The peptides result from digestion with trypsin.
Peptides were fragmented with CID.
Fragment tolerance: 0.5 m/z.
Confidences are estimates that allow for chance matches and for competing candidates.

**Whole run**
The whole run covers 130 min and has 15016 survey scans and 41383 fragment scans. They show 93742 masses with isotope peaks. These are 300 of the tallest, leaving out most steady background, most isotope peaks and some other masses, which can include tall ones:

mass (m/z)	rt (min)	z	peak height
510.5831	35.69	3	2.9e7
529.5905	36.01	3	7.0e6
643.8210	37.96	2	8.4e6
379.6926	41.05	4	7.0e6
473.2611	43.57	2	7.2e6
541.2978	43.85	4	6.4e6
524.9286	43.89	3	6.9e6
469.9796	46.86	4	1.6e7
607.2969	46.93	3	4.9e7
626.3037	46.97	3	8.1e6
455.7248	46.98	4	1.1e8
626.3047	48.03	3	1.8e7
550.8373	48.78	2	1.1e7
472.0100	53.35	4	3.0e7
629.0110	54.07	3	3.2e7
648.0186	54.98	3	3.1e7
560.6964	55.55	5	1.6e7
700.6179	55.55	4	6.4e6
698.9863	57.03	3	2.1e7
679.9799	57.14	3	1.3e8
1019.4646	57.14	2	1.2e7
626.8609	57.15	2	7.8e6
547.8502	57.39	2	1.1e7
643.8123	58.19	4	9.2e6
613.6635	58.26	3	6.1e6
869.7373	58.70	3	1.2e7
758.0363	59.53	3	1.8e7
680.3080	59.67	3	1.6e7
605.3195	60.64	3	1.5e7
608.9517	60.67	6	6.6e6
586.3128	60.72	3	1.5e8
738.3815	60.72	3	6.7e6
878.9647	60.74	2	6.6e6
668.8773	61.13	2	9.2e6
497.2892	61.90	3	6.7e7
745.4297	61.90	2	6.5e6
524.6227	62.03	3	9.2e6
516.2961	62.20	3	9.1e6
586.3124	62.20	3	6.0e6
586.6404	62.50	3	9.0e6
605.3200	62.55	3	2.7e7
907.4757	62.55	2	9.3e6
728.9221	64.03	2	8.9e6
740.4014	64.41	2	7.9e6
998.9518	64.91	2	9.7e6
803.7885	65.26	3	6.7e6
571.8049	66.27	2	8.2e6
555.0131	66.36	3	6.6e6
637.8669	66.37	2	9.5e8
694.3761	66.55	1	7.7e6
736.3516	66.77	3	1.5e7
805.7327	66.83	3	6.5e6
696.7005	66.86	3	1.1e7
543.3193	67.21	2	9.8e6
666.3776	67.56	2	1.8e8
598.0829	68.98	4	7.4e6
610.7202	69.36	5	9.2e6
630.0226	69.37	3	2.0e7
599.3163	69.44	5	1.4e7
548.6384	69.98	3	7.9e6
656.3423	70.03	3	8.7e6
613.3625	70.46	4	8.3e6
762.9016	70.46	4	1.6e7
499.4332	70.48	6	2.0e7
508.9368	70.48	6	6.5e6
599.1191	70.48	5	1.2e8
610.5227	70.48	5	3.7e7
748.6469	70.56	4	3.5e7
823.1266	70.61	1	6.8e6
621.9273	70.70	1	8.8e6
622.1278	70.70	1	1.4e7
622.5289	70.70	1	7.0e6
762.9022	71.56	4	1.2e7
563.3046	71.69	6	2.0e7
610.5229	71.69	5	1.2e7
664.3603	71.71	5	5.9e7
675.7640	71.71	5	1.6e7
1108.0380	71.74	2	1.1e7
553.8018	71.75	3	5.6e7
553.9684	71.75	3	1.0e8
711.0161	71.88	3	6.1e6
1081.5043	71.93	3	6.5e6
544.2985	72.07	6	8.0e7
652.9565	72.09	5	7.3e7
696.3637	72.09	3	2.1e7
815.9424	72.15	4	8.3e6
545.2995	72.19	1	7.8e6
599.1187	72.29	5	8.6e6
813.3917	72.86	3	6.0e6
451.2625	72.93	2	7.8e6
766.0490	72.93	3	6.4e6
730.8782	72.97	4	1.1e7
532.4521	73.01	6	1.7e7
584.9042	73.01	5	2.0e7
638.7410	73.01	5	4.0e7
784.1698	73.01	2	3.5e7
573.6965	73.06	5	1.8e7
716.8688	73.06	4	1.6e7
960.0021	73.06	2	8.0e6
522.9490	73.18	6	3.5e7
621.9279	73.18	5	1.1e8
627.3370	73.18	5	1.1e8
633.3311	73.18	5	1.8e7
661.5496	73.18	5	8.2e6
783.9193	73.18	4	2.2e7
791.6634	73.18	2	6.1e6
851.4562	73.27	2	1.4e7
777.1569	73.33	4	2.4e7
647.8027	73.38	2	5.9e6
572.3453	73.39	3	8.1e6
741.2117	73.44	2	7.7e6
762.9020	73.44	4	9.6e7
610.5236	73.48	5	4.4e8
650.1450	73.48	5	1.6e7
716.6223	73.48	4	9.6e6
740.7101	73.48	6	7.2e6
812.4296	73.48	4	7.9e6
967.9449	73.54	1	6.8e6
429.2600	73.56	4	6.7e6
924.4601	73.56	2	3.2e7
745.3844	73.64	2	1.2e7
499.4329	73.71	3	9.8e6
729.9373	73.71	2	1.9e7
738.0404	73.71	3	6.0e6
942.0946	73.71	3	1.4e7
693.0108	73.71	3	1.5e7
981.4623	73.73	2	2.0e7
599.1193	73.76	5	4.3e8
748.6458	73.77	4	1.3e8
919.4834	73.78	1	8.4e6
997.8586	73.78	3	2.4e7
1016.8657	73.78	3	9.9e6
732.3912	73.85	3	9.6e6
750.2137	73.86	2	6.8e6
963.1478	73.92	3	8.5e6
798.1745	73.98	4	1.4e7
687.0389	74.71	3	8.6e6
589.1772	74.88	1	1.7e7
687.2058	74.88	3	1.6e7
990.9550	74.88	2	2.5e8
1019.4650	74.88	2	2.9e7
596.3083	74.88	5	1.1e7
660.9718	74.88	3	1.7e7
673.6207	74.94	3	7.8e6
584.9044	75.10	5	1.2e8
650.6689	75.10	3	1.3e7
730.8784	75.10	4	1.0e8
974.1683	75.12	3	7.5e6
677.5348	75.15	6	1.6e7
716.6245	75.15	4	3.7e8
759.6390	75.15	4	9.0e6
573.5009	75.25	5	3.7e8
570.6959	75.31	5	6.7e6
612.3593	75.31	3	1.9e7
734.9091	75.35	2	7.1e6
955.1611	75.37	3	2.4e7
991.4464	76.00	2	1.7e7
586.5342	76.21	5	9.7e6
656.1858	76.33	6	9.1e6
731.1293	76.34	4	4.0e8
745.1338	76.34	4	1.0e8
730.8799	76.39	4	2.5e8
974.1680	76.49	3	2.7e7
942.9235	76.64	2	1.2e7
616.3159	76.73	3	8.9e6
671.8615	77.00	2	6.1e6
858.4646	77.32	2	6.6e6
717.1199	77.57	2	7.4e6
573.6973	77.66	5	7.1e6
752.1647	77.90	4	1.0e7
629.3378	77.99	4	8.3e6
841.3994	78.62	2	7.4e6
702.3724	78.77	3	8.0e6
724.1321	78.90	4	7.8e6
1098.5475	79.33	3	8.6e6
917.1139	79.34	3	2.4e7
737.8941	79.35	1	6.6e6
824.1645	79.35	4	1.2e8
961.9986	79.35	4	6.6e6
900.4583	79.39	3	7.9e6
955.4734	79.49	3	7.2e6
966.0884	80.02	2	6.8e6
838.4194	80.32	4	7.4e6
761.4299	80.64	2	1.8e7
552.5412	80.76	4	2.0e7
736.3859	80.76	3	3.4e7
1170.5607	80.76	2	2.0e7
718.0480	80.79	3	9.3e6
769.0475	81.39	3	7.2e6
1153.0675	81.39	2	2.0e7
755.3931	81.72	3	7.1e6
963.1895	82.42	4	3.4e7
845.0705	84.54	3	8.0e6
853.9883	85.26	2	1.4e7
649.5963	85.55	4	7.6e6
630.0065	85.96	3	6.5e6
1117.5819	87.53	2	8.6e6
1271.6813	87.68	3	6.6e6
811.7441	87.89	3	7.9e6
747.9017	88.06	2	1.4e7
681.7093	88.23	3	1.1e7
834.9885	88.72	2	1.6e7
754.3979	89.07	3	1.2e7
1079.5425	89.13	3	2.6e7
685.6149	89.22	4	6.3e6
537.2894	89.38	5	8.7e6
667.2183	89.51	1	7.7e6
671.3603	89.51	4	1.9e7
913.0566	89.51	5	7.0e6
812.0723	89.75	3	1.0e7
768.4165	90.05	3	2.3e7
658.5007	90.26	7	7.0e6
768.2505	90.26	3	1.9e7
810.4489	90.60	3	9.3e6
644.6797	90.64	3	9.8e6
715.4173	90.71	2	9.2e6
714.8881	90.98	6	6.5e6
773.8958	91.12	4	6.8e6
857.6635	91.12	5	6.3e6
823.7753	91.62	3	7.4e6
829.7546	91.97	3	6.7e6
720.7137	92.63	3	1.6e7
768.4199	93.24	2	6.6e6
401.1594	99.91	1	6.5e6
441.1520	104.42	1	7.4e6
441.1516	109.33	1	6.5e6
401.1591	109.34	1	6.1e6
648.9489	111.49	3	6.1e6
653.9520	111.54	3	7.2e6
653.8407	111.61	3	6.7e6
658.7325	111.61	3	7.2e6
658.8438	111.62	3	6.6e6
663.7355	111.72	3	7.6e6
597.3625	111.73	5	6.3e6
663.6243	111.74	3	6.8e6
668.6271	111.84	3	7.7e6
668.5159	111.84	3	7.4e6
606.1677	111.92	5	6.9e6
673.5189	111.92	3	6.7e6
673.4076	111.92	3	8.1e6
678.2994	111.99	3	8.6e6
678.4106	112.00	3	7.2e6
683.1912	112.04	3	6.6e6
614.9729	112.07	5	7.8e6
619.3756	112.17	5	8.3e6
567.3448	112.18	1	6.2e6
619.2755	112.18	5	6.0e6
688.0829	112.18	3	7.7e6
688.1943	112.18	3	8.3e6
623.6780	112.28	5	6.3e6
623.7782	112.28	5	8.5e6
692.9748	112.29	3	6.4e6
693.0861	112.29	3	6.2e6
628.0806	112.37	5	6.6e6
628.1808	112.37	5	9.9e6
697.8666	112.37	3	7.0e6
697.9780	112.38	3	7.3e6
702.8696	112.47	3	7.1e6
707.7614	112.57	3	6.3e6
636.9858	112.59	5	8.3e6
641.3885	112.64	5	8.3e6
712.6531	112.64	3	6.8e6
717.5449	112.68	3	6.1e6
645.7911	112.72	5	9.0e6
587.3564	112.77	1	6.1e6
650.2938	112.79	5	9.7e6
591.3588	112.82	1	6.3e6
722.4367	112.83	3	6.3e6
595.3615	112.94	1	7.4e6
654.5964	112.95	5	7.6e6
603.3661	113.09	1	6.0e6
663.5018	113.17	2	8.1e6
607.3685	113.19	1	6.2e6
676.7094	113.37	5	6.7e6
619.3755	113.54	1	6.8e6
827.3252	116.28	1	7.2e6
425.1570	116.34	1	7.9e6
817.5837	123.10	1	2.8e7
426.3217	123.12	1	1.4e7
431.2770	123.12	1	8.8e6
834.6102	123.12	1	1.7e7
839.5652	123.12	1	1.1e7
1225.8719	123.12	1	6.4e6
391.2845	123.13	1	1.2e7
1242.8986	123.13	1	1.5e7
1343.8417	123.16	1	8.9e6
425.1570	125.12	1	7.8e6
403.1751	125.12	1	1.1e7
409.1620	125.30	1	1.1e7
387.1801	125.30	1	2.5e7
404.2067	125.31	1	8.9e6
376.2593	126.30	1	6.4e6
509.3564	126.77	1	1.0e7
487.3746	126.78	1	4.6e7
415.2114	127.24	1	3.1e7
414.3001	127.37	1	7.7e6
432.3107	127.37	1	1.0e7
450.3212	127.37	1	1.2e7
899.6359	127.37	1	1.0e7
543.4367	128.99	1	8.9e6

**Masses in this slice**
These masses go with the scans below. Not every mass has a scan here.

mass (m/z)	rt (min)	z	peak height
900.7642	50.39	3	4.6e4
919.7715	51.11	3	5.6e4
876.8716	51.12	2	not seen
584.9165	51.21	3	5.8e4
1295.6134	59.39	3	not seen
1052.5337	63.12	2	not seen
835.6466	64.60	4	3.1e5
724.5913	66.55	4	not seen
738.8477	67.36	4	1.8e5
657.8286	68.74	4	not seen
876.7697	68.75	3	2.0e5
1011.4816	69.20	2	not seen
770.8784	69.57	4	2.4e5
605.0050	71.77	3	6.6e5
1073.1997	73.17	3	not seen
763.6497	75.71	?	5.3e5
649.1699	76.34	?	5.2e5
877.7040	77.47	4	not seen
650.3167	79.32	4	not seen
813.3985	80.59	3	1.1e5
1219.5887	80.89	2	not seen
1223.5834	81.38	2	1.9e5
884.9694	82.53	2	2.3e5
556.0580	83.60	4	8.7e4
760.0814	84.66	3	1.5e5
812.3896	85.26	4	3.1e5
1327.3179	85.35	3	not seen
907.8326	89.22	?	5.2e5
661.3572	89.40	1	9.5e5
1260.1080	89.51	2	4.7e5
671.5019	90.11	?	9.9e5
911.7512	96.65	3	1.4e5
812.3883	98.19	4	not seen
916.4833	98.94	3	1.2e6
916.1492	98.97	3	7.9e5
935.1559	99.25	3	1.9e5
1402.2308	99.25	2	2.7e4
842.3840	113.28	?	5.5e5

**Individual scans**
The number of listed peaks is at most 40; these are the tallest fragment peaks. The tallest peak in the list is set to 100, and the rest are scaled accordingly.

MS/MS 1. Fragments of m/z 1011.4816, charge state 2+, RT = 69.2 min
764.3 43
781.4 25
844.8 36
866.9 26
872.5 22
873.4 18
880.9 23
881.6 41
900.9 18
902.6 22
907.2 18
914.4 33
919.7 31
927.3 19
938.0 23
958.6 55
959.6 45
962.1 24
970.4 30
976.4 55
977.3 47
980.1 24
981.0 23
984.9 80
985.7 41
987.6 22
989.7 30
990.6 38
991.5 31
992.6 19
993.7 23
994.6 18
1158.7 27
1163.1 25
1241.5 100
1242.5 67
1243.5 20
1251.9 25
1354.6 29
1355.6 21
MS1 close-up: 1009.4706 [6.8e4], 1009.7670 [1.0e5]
Best candidate: unknown

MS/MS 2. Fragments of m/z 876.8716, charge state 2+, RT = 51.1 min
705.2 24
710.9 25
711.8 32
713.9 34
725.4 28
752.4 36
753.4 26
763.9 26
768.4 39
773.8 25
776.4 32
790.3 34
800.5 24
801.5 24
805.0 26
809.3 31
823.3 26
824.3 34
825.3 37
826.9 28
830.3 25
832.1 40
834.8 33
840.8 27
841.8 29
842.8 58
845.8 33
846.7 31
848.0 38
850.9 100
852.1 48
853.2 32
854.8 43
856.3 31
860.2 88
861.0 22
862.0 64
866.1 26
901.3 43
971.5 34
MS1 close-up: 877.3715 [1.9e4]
Best candidate: none found

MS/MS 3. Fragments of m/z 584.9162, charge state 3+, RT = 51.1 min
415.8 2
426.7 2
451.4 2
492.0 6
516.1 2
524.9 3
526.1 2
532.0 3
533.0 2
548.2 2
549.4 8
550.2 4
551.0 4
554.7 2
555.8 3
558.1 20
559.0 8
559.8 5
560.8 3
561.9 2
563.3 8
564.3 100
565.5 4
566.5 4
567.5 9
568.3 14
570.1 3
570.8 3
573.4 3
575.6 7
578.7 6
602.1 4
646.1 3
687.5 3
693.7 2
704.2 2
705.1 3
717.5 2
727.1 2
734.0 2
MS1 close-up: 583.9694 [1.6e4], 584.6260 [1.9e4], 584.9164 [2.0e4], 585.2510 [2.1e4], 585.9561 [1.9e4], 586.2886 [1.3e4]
Best candidate: no confident match

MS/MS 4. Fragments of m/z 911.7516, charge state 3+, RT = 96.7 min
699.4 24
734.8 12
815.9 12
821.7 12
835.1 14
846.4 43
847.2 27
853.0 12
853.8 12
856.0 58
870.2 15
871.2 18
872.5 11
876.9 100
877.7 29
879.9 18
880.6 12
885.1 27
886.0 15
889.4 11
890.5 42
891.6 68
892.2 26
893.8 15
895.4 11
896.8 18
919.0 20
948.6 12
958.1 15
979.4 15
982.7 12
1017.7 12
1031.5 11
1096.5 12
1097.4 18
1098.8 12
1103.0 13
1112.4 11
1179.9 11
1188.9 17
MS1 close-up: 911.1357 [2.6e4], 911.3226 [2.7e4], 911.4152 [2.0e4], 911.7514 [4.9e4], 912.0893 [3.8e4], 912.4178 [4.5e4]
Best candidate: AGWNAYIDNLM[Oxidation]ADGTC[Carbamidomethyl]QDAAIVGYK, tentative
Assigned peaks:
699.4: y_13²⁺
734.8: y_14²⁺
979.4: y_18²⁺
891.6: b_8
856.0: y_16-H2O²⁺

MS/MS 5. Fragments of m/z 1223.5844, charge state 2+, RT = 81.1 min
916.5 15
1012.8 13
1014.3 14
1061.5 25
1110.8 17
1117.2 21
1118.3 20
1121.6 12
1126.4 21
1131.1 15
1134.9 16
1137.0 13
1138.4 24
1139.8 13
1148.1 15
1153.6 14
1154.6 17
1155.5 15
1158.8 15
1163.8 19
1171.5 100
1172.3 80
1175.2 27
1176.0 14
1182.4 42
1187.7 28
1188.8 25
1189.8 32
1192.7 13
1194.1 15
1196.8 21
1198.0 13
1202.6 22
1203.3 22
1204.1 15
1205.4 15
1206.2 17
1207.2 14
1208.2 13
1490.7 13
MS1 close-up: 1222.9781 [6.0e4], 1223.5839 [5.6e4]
Best candidate: none found

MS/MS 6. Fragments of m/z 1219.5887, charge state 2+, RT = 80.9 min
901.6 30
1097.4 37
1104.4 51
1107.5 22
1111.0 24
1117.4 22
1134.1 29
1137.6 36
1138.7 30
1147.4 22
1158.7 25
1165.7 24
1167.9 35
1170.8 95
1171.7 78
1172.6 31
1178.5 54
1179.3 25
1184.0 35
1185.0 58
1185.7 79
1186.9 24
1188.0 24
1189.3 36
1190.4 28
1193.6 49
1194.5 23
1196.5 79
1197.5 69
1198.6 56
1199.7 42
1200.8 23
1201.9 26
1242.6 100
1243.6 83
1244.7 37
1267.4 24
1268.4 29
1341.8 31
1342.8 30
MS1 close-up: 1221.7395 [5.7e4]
Best candidate: GKEEEFDFDVPEDLGPLQFVK, tentative
Assigned peaks:
901.6: y_8
1242.6: y_11
1341.8: y_12
1097.4: b_9
1196.5: b_10
1178.5: b_10-H2O
1197.5: b_10 13C
1243.6: y_11 13C
1342.8: y_12 13C

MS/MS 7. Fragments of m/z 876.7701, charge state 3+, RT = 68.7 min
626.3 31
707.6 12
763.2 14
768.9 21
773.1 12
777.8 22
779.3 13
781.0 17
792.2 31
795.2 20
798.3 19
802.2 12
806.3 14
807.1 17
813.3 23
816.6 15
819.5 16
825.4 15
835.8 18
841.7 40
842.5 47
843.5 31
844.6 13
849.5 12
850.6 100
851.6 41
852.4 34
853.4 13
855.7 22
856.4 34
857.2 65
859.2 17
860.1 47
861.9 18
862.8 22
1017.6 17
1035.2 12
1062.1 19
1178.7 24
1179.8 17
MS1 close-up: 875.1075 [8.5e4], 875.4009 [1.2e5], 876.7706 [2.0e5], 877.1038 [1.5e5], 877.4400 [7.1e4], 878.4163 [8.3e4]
Best candidate: [Carbamidomethyl]-SQYAHYFDLSLVNNSVDETLKK, speculative
Assigned peaks:
1178.7: y_20²⁺
798.3: b_13²⁺
855.7: b_14²⁺

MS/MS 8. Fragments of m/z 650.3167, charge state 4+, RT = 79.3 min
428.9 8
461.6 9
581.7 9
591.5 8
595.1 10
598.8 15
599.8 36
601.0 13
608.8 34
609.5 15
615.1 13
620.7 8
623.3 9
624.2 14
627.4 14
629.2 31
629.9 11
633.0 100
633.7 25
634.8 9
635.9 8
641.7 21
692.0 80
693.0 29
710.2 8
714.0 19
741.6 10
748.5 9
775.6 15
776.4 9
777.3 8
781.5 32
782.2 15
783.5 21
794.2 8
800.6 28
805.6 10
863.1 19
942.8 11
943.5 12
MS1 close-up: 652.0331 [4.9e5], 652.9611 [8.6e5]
Best candidate: [Carbamidomethyl]-GRWGTVC[Carbamidomethyl]DNLWNLLDAHVVC[Carbamidomethyl]R, tentative
Assigned peaks:
598.8: y_10²⁺
692.0: y_11²⁺
748.5: y_12²⁺
805.6: y_13²⁺
942.8: y_15²⁺
629.2: y_15³⁺
615.1: b_5
608.8: b_10²⁺
599.8: b_10-H2O²⁺
863.1: y_14²⁺ or b_14-H2O²⁺

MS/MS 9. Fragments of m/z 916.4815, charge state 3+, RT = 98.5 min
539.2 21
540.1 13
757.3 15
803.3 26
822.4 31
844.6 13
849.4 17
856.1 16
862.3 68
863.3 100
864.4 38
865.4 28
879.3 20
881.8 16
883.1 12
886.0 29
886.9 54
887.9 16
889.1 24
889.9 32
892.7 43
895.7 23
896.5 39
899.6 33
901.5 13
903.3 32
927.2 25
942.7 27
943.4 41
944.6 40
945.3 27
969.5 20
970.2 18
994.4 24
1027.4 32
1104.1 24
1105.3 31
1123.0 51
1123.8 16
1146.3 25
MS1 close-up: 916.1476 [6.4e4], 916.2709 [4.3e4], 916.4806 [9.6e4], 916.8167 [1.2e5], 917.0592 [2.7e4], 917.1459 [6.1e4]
Best candidate: AQIVFEDLNQELLEELPILYNSR selected as M+1, speculative or AQIVFEDLN[Deamidated]QELLEELPILYNSR, speculative or AQIVFEDLNQ[Deamidated]ELLEELPILYNSR, speculative
Assigned peaks for the leading candidate:
539.2: y_4
862.3: y_7
803.3: b_7
757.3: b_13²⁺
822.4: b_14²⁺
886.9: b_15²⁺
943.4: b_16²⁺

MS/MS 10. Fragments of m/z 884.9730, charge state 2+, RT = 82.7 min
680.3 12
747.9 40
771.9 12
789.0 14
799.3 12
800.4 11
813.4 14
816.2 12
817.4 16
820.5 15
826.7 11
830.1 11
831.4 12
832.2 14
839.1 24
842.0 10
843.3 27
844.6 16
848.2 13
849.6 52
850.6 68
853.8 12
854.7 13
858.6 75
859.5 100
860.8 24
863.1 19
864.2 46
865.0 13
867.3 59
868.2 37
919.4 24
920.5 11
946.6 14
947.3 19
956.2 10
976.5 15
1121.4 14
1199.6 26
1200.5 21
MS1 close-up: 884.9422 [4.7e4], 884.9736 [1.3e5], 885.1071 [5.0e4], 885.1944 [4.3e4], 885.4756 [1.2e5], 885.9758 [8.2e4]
Best candidate: LLETIDQLYLE[Carbamidomethyl]YAK, speculative or LLETIDQLYLEYAK[Carbamidomethyl], speculative
Assigned peaks for the leading candidate:
680.3: y_5
843.3: y_6
1199.6: y_9
771.9: y_12²⁺
813.4: b_7
1200.5: y_9 13C

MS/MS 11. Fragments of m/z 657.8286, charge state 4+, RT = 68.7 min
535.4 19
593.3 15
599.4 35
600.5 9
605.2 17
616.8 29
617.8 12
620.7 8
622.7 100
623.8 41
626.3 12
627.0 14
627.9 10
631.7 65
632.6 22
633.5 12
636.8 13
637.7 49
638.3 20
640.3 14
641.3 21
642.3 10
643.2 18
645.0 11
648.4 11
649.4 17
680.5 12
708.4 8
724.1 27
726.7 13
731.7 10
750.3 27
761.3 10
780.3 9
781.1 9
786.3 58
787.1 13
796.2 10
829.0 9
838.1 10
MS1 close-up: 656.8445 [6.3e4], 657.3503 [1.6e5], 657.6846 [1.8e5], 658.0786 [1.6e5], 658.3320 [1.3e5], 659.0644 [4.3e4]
Best candidate: [Carbamidomethyl]-SQYAHYFDLSLVNNSVDETLKK, speculative or SQYAH[Carbamidomethyl]YFDLSLVNNSVDETLKK, speculative
Assigned peaks for the leading candidate:
680.5: y_12²⁺
724.1: y_13²⁺
838.1: y_15²⁺
786.3: y_20³⁺
535.4: b_8²⁺

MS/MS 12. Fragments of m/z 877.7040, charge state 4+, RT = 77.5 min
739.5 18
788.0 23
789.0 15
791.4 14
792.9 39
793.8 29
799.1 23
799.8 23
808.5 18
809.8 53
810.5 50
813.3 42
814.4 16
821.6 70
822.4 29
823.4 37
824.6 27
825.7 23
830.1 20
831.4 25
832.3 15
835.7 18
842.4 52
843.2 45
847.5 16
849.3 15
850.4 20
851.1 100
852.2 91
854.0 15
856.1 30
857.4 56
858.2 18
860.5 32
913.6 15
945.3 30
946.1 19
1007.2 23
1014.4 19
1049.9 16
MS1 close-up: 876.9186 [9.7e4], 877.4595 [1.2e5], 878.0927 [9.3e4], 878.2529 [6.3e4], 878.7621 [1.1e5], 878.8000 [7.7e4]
Best candidate: no reliable match

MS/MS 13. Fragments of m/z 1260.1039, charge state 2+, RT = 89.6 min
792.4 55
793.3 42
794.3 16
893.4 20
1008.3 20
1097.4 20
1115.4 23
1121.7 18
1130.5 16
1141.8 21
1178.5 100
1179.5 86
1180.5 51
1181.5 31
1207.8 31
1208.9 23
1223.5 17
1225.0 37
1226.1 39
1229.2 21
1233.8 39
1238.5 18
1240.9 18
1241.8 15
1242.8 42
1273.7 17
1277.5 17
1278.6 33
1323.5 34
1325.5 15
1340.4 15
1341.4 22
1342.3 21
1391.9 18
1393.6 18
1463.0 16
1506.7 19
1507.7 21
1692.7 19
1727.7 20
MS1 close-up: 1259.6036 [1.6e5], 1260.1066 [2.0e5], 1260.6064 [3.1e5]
Best candidate: FYTEDGNWDLVGNN[Deamidated]TPIFFIR, fair or FYTEDGNWDLVGN[Deamidated]NTPIFFIR, speculative
Assigned peaks for the leading candidate:
792.4: y_6
893.4: y_7
1008.3: y_8
1278.6: y_11
1391.9: y_12
1506.7: y_13
1692.7: y_14
1340.4: b_11
1727.7: b_15
1223.5: b_10-H2O
1323.5: b_11-NH3
1507.7: y_13 13C

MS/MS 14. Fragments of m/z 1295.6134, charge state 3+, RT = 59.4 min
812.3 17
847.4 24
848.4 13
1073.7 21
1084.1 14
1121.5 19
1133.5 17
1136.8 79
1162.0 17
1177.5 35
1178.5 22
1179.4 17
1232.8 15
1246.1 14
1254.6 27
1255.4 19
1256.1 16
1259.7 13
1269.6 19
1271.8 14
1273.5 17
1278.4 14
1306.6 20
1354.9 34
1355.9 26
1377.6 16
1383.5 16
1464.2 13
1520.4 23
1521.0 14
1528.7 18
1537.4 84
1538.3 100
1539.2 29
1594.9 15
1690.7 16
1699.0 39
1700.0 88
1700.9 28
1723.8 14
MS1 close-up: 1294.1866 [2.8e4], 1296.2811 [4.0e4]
Best candidate: SGGASEPLLPH[Carbamidomethyl]QPSLETQLYC[Carbamidomethyl]GQAEGGSEGPSTSGTLK, speculative or SGGASEPLLPHQPSLE[Carbamidomethyl]TQLYC[Carbamidomethyl]GQAEGGSEGPSTSGTLK, speculative
Assigned peaks for the leading candidate:
847.4: y_9
1177.5: y_13
1306.6: y_14
1377.6: y_15
1537.4: y_29²⁺
1699.0: y_32²⁺
812.3: b_9
1162.0: b_21²⁺
1254.6: b_23²⁺
1354.9: b_25²⁺
1690.7: b_33²⁺
1383.5: b_26²⁺ or y_27-NH3²⁺
848.4: y_9 13C
1178.5: y_13 13C

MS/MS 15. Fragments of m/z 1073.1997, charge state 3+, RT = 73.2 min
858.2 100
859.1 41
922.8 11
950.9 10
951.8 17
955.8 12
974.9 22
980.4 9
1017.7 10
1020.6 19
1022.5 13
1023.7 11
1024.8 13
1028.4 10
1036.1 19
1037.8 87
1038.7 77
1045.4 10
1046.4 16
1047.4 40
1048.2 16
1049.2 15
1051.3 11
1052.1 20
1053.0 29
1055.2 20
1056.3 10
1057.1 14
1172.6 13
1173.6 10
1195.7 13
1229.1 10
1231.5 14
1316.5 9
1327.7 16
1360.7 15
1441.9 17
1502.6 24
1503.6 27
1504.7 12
Best candidate: ANQAIQMAC[Carbamidomethyl]QSLGEPGC[Carbamidomethyl]TQAQVLSAATIVAK selected as M+1, tentative
Assigned peaks:
858.2: y_17²⁺
922.8: y_18²⁺
1051.3: y_21²⁺
1316.5: b_12
1502.6: b_14
1172.6: b_22²⁺
1229.1: b_23²⁺
1441.9: b_28-H2O²⁺
1503.6: b_14 13C

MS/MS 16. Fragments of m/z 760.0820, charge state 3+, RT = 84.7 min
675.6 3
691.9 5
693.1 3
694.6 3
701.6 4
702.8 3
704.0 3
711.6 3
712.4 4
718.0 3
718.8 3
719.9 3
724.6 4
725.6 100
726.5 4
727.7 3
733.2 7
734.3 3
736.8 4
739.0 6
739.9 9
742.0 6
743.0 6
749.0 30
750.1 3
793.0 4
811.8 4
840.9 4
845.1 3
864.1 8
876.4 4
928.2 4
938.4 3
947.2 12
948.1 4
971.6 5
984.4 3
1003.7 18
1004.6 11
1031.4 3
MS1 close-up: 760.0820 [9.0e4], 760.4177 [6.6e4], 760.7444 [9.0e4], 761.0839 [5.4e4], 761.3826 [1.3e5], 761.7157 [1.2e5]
Best candidate: [Carbamidomethyl]-SKINVNEIFYDLVRQINR, speculative
Assigned peaks:
947.2: y_15²⁺
1003.7: y_16²⁺

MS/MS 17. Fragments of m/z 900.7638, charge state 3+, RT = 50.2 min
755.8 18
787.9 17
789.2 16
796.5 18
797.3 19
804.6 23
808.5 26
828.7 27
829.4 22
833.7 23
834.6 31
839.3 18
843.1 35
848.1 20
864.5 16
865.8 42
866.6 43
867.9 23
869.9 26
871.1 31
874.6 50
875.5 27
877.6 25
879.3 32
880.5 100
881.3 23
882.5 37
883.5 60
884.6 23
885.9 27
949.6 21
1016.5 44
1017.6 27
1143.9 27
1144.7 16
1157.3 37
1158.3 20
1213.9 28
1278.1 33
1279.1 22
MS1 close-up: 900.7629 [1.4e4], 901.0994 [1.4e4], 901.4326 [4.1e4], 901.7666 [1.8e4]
Best candidate: VTTLGETAERLC[Carbamidomethyl]ESHPDATEDLQK, good
Assigned peaks:
1016.5: y_9
1143.9: y_20²⁺
867.9: y_23³⁺
843.1: b_15²⁺
1157.3: b_21²⁺
1213.9: b_22²⁺
1278.1: b_23²⁺
1017.6: y_9 13C

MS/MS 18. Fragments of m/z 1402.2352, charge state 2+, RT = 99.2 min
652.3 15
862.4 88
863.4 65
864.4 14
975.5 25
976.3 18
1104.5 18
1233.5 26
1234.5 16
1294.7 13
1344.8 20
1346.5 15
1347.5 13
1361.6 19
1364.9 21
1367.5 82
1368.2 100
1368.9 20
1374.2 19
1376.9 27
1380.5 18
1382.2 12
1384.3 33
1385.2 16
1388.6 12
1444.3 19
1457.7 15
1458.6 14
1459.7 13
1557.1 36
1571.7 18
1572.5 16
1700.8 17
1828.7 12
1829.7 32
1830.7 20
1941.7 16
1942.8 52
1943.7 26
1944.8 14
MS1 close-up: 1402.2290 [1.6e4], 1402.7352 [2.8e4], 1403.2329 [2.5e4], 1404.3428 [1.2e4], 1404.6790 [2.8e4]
Best candidate: [Carbamidomethyl]-AQIVFEDLNQELLEELPILYNSR, speculative
Assigned peaks:
652.3: y_5
862.4: y_7
975.5: y_8
1104.5: y_9
1233.5: y_10
1346.5: y_11
1457.7: b_12
1828.7: b_15
1941.7: b_16
1571.7: y_13-NH3
976.3: y_8 13C
1234.5: y_10 13C
1347.5: y_11 13C
1458.6: b_12 13C

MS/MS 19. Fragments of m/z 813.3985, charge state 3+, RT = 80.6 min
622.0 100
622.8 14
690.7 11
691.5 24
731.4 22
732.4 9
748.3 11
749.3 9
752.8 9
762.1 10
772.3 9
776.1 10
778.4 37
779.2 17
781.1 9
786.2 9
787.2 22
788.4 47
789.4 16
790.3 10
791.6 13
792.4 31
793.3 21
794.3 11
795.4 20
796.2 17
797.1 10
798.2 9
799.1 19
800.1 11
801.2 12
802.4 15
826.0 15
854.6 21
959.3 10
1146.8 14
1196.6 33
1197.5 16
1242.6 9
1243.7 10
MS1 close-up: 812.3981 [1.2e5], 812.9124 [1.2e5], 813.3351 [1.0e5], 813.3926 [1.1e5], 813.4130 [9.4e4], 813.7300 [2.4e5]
Best candidate: GKEEEFDFDVPEDLGPLQFVK, good
Assigned peaks:
731.4: y_6
788.4: y_7
1242.6: y_11
622.0: y_11²⁺
802.4: y_14²⁺
1196.6: b_10
826.0: b_14²⁺
854.6: b_15²⁺
959.3: b_17²⁺
1146.8: b_20²⁺
732.4: y_6 13C
789.4: y_7 13C
1197.5: b_10 13C

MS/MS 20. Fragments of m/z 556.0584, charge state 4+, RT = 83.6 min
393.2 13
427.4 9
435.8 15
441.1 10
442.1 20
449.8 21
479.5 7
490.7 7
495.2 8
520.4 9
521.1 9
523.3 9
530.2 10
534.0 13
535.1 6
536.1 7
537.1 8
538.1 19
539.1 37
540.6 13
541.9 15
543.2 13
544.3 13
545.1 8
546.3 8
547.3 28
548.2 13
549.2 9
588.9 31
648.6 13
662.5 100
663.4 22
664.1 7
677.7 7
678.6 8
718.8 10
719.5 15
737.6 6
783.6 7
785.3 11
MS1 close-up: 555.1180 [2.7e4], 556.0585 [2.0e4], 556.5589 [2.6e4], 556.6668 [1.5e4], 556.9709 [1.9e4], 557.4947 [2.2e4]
Best candidate: SKINVNEIFYDLVRQINR, good
Assigned peaks:
530.2: y_4
588.9: y_9²⁺
783.6: y_12²⁺
523.3: b_9²⁺
449.8: b_8²⁺ or y_7²⁺
662.5: y_10²⁺ or b_11²⁺
718.8: b_12²⁺ or y_11²⁺
785.3: y_6 or b_7

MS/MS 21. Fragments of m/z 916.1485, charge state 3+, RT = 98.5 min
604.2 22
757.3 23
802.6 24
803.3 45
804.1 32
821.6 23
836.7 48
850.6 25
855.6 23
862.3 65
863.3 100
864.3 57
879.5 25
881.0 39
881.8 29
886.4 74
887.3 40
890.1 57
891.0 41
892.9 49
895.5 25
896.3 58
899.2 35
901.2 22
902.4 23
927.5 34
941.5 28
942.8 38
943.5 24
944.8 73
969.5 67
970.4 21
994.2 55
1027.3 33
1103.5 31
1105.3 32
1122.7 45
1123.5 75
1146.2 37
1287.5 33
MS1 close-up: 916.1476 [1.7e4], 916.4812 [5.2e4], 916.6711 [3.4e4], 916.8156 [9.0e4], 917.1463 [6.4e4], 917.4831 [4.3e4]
Best candidate: AQIVFEDLNQELLEELPILYNSR, tentative
Assigned peaks:
862.3: y_7
803.3: b_7
1287.5: b_11
757.3: b_13²⁺
886.4: b_15²⁺
942.8: b_16²⁺

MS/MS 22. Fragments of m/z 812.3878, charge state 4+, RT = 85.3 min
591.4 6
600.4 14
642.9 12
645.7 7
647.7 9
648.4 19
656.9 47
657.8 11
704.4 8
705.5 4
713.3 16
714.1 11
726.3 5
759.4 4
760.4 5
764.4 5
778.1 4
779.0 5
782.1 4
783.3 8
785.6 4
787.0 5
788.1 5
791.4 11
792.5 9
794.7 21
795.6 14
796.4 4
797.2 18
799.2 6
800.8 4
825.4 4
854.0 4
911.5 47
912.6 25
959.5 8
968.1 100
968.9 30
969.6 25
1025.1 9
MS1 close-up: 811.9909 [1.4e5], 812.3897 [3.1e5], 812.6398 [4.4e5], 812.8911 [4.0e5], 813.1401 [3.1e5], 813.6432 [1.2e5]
Best candidate: SRYGESYLDQILN[Deamidated]GMDEELGSLEELEKK, fair
Assigned peaks:
854.0: y_15²⁺
911.5: y_16²⁺
968.1: y_17²⁺
600.4: b_10²⁺
656.9: b_11²⁺
713.3: b_12²⁺

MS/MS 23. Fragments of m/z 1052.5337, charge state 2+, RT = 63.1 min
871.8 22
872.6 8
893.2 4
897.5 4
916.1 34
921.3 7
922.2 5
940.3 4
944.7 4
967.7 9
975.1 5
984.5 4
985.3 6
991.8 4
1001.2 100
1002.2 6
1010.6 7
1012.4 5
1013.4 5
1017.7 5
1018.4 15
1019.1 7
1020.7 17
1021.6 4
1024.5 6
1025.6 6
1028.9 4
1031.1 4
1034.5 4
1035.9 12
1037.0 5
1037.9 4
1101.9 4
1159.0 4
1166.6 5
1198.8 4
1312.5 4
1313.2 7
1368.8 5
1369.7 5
Best candidate: [Carbamidomethyl]-GFTPLYMAAQENHLEVVK, speculative
Assigned peaks:
967.7: y_8
1166.6: y_10
1368.8: y_12
871.8: y_15²⁺

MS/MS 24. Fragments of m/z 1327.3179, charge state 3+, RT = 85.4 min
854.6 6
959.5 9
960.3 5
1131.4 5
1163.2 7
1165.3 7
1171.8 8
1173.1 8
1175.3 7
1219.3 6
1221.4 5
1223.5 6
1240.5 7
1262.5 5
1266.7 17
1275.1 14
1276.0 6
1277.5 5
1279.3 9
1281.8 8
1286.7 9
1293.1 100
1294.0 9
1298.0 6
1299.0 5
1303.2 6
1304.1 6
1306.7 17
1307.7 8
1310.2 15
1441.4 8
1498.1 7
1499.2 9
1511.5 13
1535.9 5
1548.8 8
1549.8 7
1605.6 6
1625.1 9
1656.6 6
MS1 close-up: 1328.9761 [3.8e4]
Best candidate: ESQVLLTLTNPVENLTHVTLLEC[Carbamidomethyl]DEGDPDNINSTAK, good
Assigned peaks:
959.5: y_9
1131.4: y_11
1165.3: y_21²⁺
1441.4: y_26²⁺
1498.1: y_27²⁺
1548.8: y_28²⁺
1605.6: y_29²⁺
1223.5: b_22²⁺
1303.2: b_23²⁺
1511.5: b_27²⁺
960.3: y_9 13C

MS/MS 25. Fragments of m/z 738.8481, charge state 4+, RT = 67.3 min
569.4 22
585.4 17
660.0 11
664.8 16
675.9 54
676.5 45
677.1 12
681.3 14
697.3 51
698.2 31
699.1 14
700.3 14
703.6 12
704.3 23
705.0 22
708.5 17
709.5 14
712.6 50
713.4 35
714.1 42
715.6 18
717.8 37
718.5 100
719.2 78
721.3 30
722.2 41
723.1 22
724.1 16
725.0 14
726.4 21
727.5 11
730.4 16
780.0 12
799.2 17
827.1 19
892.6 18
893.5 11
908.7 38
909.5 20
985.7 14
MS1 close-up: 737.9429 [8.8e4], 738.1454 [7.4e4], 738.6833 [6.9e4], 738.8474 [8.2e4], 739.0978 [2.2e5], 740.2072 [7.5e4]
Best candidate: [Carbamidomethyl]-RDVNEAIQWMEEKEPQLTSEDYGK, speculative
Assigned peaks:
799.2: y_7
569.4: y_10²⁺
827.1: y_14²⁺
892.6: y_15²⁺
985.7: y_16²⁺
585.4: b_9²⁺
715.6: b_11²⁺
780.0: b_12²⁺
908.7: b_14²⁺
681.3: y_6-NH3 or b_16³⁺

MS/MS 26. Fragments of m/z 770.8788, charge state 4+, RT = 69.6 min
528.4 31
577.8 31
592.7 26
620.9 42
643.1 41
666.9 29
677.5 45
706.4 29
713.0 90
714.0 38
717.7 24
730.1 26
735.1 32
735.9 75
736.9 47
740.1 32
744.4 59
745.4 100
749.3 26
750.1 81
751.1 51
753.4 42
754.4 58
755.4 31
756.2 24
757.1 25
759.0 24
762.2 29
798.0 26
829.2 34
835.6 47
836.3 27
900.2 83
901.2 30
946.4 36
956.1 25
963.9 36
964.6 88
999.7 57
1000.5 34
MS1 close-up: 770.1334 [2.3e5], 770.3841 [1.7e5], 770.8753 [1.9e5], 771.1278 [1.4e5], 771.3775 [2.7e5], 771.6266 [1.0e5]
Best candidate: YSHTSLSC[Carbamidomethyl]FAQENMAIGKPDLIIEMPK, good
Assigned peaks:
592.7: y_10²⁺
713.0: y_13²⁺
835.6: y_15²⁺
900.2: y_16²⁺
963.9: y_17²⁺
999.7: y_18²⁺
666.9: y_18³⁺
577.8: b_10²⁺
706.4: b_12²⁺
829.2: b_14²⁺

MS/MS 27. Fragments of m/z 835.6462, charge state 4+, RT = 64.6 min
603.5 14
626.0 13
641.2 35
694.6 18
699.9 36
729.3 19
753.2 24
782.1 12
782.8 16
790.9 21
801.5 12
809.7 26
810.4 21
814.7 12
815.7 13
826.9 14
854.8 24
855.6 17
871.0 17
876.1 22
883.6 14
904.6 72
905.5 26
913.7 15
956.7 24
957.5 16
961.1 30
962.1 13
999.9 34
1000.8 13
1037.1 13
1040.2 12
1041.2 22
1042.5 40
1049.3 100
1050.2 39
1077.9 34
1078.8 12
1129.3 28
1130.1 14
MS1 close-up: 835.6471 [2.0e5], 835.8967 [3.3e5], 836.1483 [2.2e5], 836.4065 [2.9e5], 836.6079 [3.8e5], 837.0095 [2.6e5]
Best candidate: TNQEEEDPGARDEAGLFHVSLSLDPETASPK, good
Assigned peaks:
729.3: y_7
814.7: y_15²⁺
871.0: y_16²⁺
956.7: y_27³⁺
1042.5: y_29³⁺
999.9: y_19²⁺ or y_28³⁺

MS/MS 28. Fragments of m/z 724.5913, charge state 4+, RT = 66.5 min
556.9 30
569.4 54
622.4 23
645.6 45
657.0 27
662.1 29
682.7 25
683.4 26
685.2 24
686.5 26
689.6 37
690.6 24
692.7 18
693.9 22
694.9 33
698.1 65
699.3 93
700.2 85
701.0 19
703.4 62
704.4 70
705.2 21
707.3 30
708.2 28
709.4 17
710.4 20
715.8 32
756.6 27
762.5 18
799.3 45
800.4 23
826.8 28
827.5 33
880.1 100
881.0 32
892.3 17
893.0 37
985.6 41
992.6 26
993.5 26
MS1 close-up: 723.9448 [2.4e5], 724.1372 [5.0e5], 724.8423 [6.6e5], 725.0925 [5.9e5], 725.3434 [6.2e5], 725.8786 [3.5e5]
Best candidate: RDVNEAIQWMEEKEPQLTSEDYGK, good
Assigned peaks:
799.3: y_7
826.8: y_14²⁺
985.6: y_16²⁺
685.2: b_6
556.9: b_9²⁺
622.4: b_10²⁺
880.1: b_14²⁺
992.6: b_16²⁺
662.1: b_16³⁺
698.1: y_12²⁺ or y_6
762.5: y_13²⁺ or b_19³⁺
892.3: y_15²⁺ or b_22-H2O³⁺
800.4: y_7 13C

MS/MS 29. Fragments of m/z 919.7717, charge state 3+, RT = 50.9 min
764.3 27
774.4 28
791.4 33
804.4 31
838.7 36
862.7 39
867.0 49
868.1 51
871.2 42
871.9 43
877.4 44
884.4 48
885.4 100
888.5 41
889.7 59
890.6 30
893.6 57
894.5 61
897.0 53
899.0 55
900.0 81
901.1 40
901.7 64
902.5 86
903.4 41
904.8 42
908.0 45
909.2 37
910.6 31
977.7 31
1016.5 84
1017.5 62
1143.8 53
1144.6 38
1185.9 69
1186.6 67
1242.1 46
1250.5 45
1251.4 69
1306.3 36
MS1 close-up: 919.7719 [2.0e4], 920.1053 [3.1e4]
Best candidate: [Carbamidomethyl]-VTTLGETAERLC[Carbamidomethyl]ESHPDATEDLQK, speculative
Assigned peaks:
804.4: y_7
1016.5: y_9
900.0: y_15²⁺
1143.8: y_20²⁺
1250.5: y_22²⁺
977.7: b_17²⁺
1185.9: b_21²⁺
1242.1: b_22²⁺
1306.3: b_23²⁺
1017.5: y_9 13C

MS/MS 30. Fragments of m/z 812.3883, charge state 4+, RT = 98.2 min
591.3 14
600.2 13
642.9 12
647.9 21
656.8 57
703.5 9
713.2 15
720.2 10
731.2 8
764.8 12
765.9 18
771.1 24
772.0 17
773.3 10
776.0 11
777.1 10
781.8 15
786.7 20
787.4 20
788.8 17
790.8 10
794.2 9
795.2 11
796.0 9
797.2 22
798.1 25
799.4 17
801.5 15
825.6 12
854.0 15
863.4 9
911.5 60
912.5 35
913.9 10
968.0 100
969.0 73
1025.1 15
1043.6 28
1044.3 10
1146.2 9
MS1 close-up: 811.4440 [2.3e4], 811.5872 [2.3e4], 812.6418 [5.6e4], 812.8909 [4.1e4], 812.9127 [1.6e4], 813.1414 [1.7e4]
Best candidate: SRYGESYLDQILN[Deamidated]GMDEELGSLEELEKK, tentative
Assigned peaks:
825.6: y_14²⁺
854.0: y_15²⁺
911.5: y_16²⁺
968.0: y_17²⁺
1146.2: y_20²⁺
656.8: b_11²⁺
771.1: b_13²⁺

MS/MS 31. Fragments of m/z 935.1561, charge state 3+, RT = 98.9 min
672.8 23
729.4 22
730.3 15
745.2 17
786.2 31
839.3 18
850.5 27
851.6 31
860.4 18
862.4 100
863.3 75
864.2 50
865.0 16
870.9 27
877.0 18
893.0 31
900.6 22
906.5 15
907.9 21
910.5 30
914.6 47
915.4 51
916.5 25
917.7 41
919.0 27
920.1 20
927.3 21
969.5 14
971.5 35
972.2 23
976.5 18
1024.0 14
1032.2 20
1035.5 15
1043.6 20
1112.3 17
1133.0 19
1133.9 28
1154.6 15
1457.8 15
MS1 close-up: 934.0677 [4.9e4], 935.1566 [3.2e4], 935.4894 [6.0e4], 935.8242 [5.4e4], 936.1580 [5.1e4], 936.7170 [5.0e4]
Best candidate: no confident match

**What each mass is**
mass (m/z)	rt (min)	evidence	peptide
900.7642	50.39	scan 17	VTTLGETAERLC[Carbamidomethyl]ESHPDATEDLQK
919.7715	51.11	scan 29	[Carbamidomethyl]-VTTLGETAERLC[Carbamidomethyl]ESHPDATEDLQK (only a guess)
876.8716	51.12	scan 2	unknown
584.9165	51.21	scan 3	unknown
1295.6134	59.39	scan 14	SGGASEPLLPH[Carbamidomethyl]QPSLETQLYC[Carbamidomethyl]GQAEGGSEGPSTSGTLK (only a guess)
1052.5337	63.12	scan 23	[Carbamidomethyl]-GFTPLYMAAQENHLEVVK (only a guess)
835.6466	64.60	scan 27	TNQEEEDPGARDEAGLFHVSLSLDPETASPK
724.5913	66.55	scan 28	RDVNEAIQWMEEKEPQLTSEDYGK
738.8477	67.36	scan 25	[Carbamidomethyl]-RDVNEAIQWMEEKEPQLTSEDYGK (only a guess)
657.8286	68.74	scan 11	[Carbamidomethyl]-SQYAHYFDLSLVNNSVDETLKK (only a guess)
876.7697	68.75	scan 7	[Carbamidomethyl]-SQYAHYFDLSLVNNSVDETLKK (only a guess)
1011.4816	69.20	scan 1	unknown
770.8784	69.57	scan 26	YSHTSLSC[Carbamidomethyl]FAQENMAIGKPDLIIEMPK
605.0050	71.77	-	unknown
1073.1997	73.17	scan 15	ANQAIQMAC[Carbamidomethyl]QSLGEPGC[Carbamidomethyl]TQAQVLSAATIVAK selected as M+1 (uncertain)
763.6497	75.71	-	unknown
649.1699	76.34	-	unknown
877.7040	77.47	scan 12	unknown
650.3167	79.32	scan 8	[Carbamidomethyl]-GRWGTVC[Carbamidomethyl]DNLWNLLDAHVVC[Carbamidomethyl]R (uncertain)
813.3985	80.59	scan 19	GKEEEFDFDVPEDLGPLQFVK
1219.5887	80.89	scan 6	GKEEEFDFDVPEDLGPLQFVK (uncertain)
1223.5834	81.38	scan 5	unknown
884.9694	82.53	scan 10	LLETIDQLYLE[Carbamidomethyl]YAK (only a guess)
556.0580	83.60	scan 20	SKINVNEIFYDLVRQINR
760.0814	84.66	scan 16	[Carbamidomethyl]-SKINVNEIFYDLVRQINR (only a guess)
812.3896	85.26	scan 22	SRYGESYLDQILN[Deamidated]GMDEELGSLEELEKK (uncertain)
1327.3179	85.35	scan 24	ESQVLLTLTNPVENLTHVTLLEC[Carbamidomethyl]DEGDPDNINSTAK
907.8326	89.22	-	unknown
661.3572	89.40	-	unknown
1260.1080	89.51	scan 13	FYTEDGNWDLVGNN[Deamidated]TPIFFIR (uncertain)
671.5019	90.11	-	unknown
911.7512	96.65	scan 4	AGWNAYIDNLM[Oxidation]ADGTC[Carbamidomethyl]QDAAIVGYK (uncertain)
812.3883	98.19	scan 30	SRYGESYLDQILN[Deamidated]GMDEELGSLEELEKK (uncertain)
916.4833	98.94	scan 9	AQIVFEDLNQELLEELPILYNSR selected as M+1 (only a guess)
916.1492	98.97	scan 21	AQIVFEDLNQELLEELPILYNSR (uncertain)
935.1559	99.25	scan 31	unknown
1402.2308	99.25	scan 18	[Carbamidomethyl]-AQIVFEDLNQELLEELPILYNSR (only a guess)
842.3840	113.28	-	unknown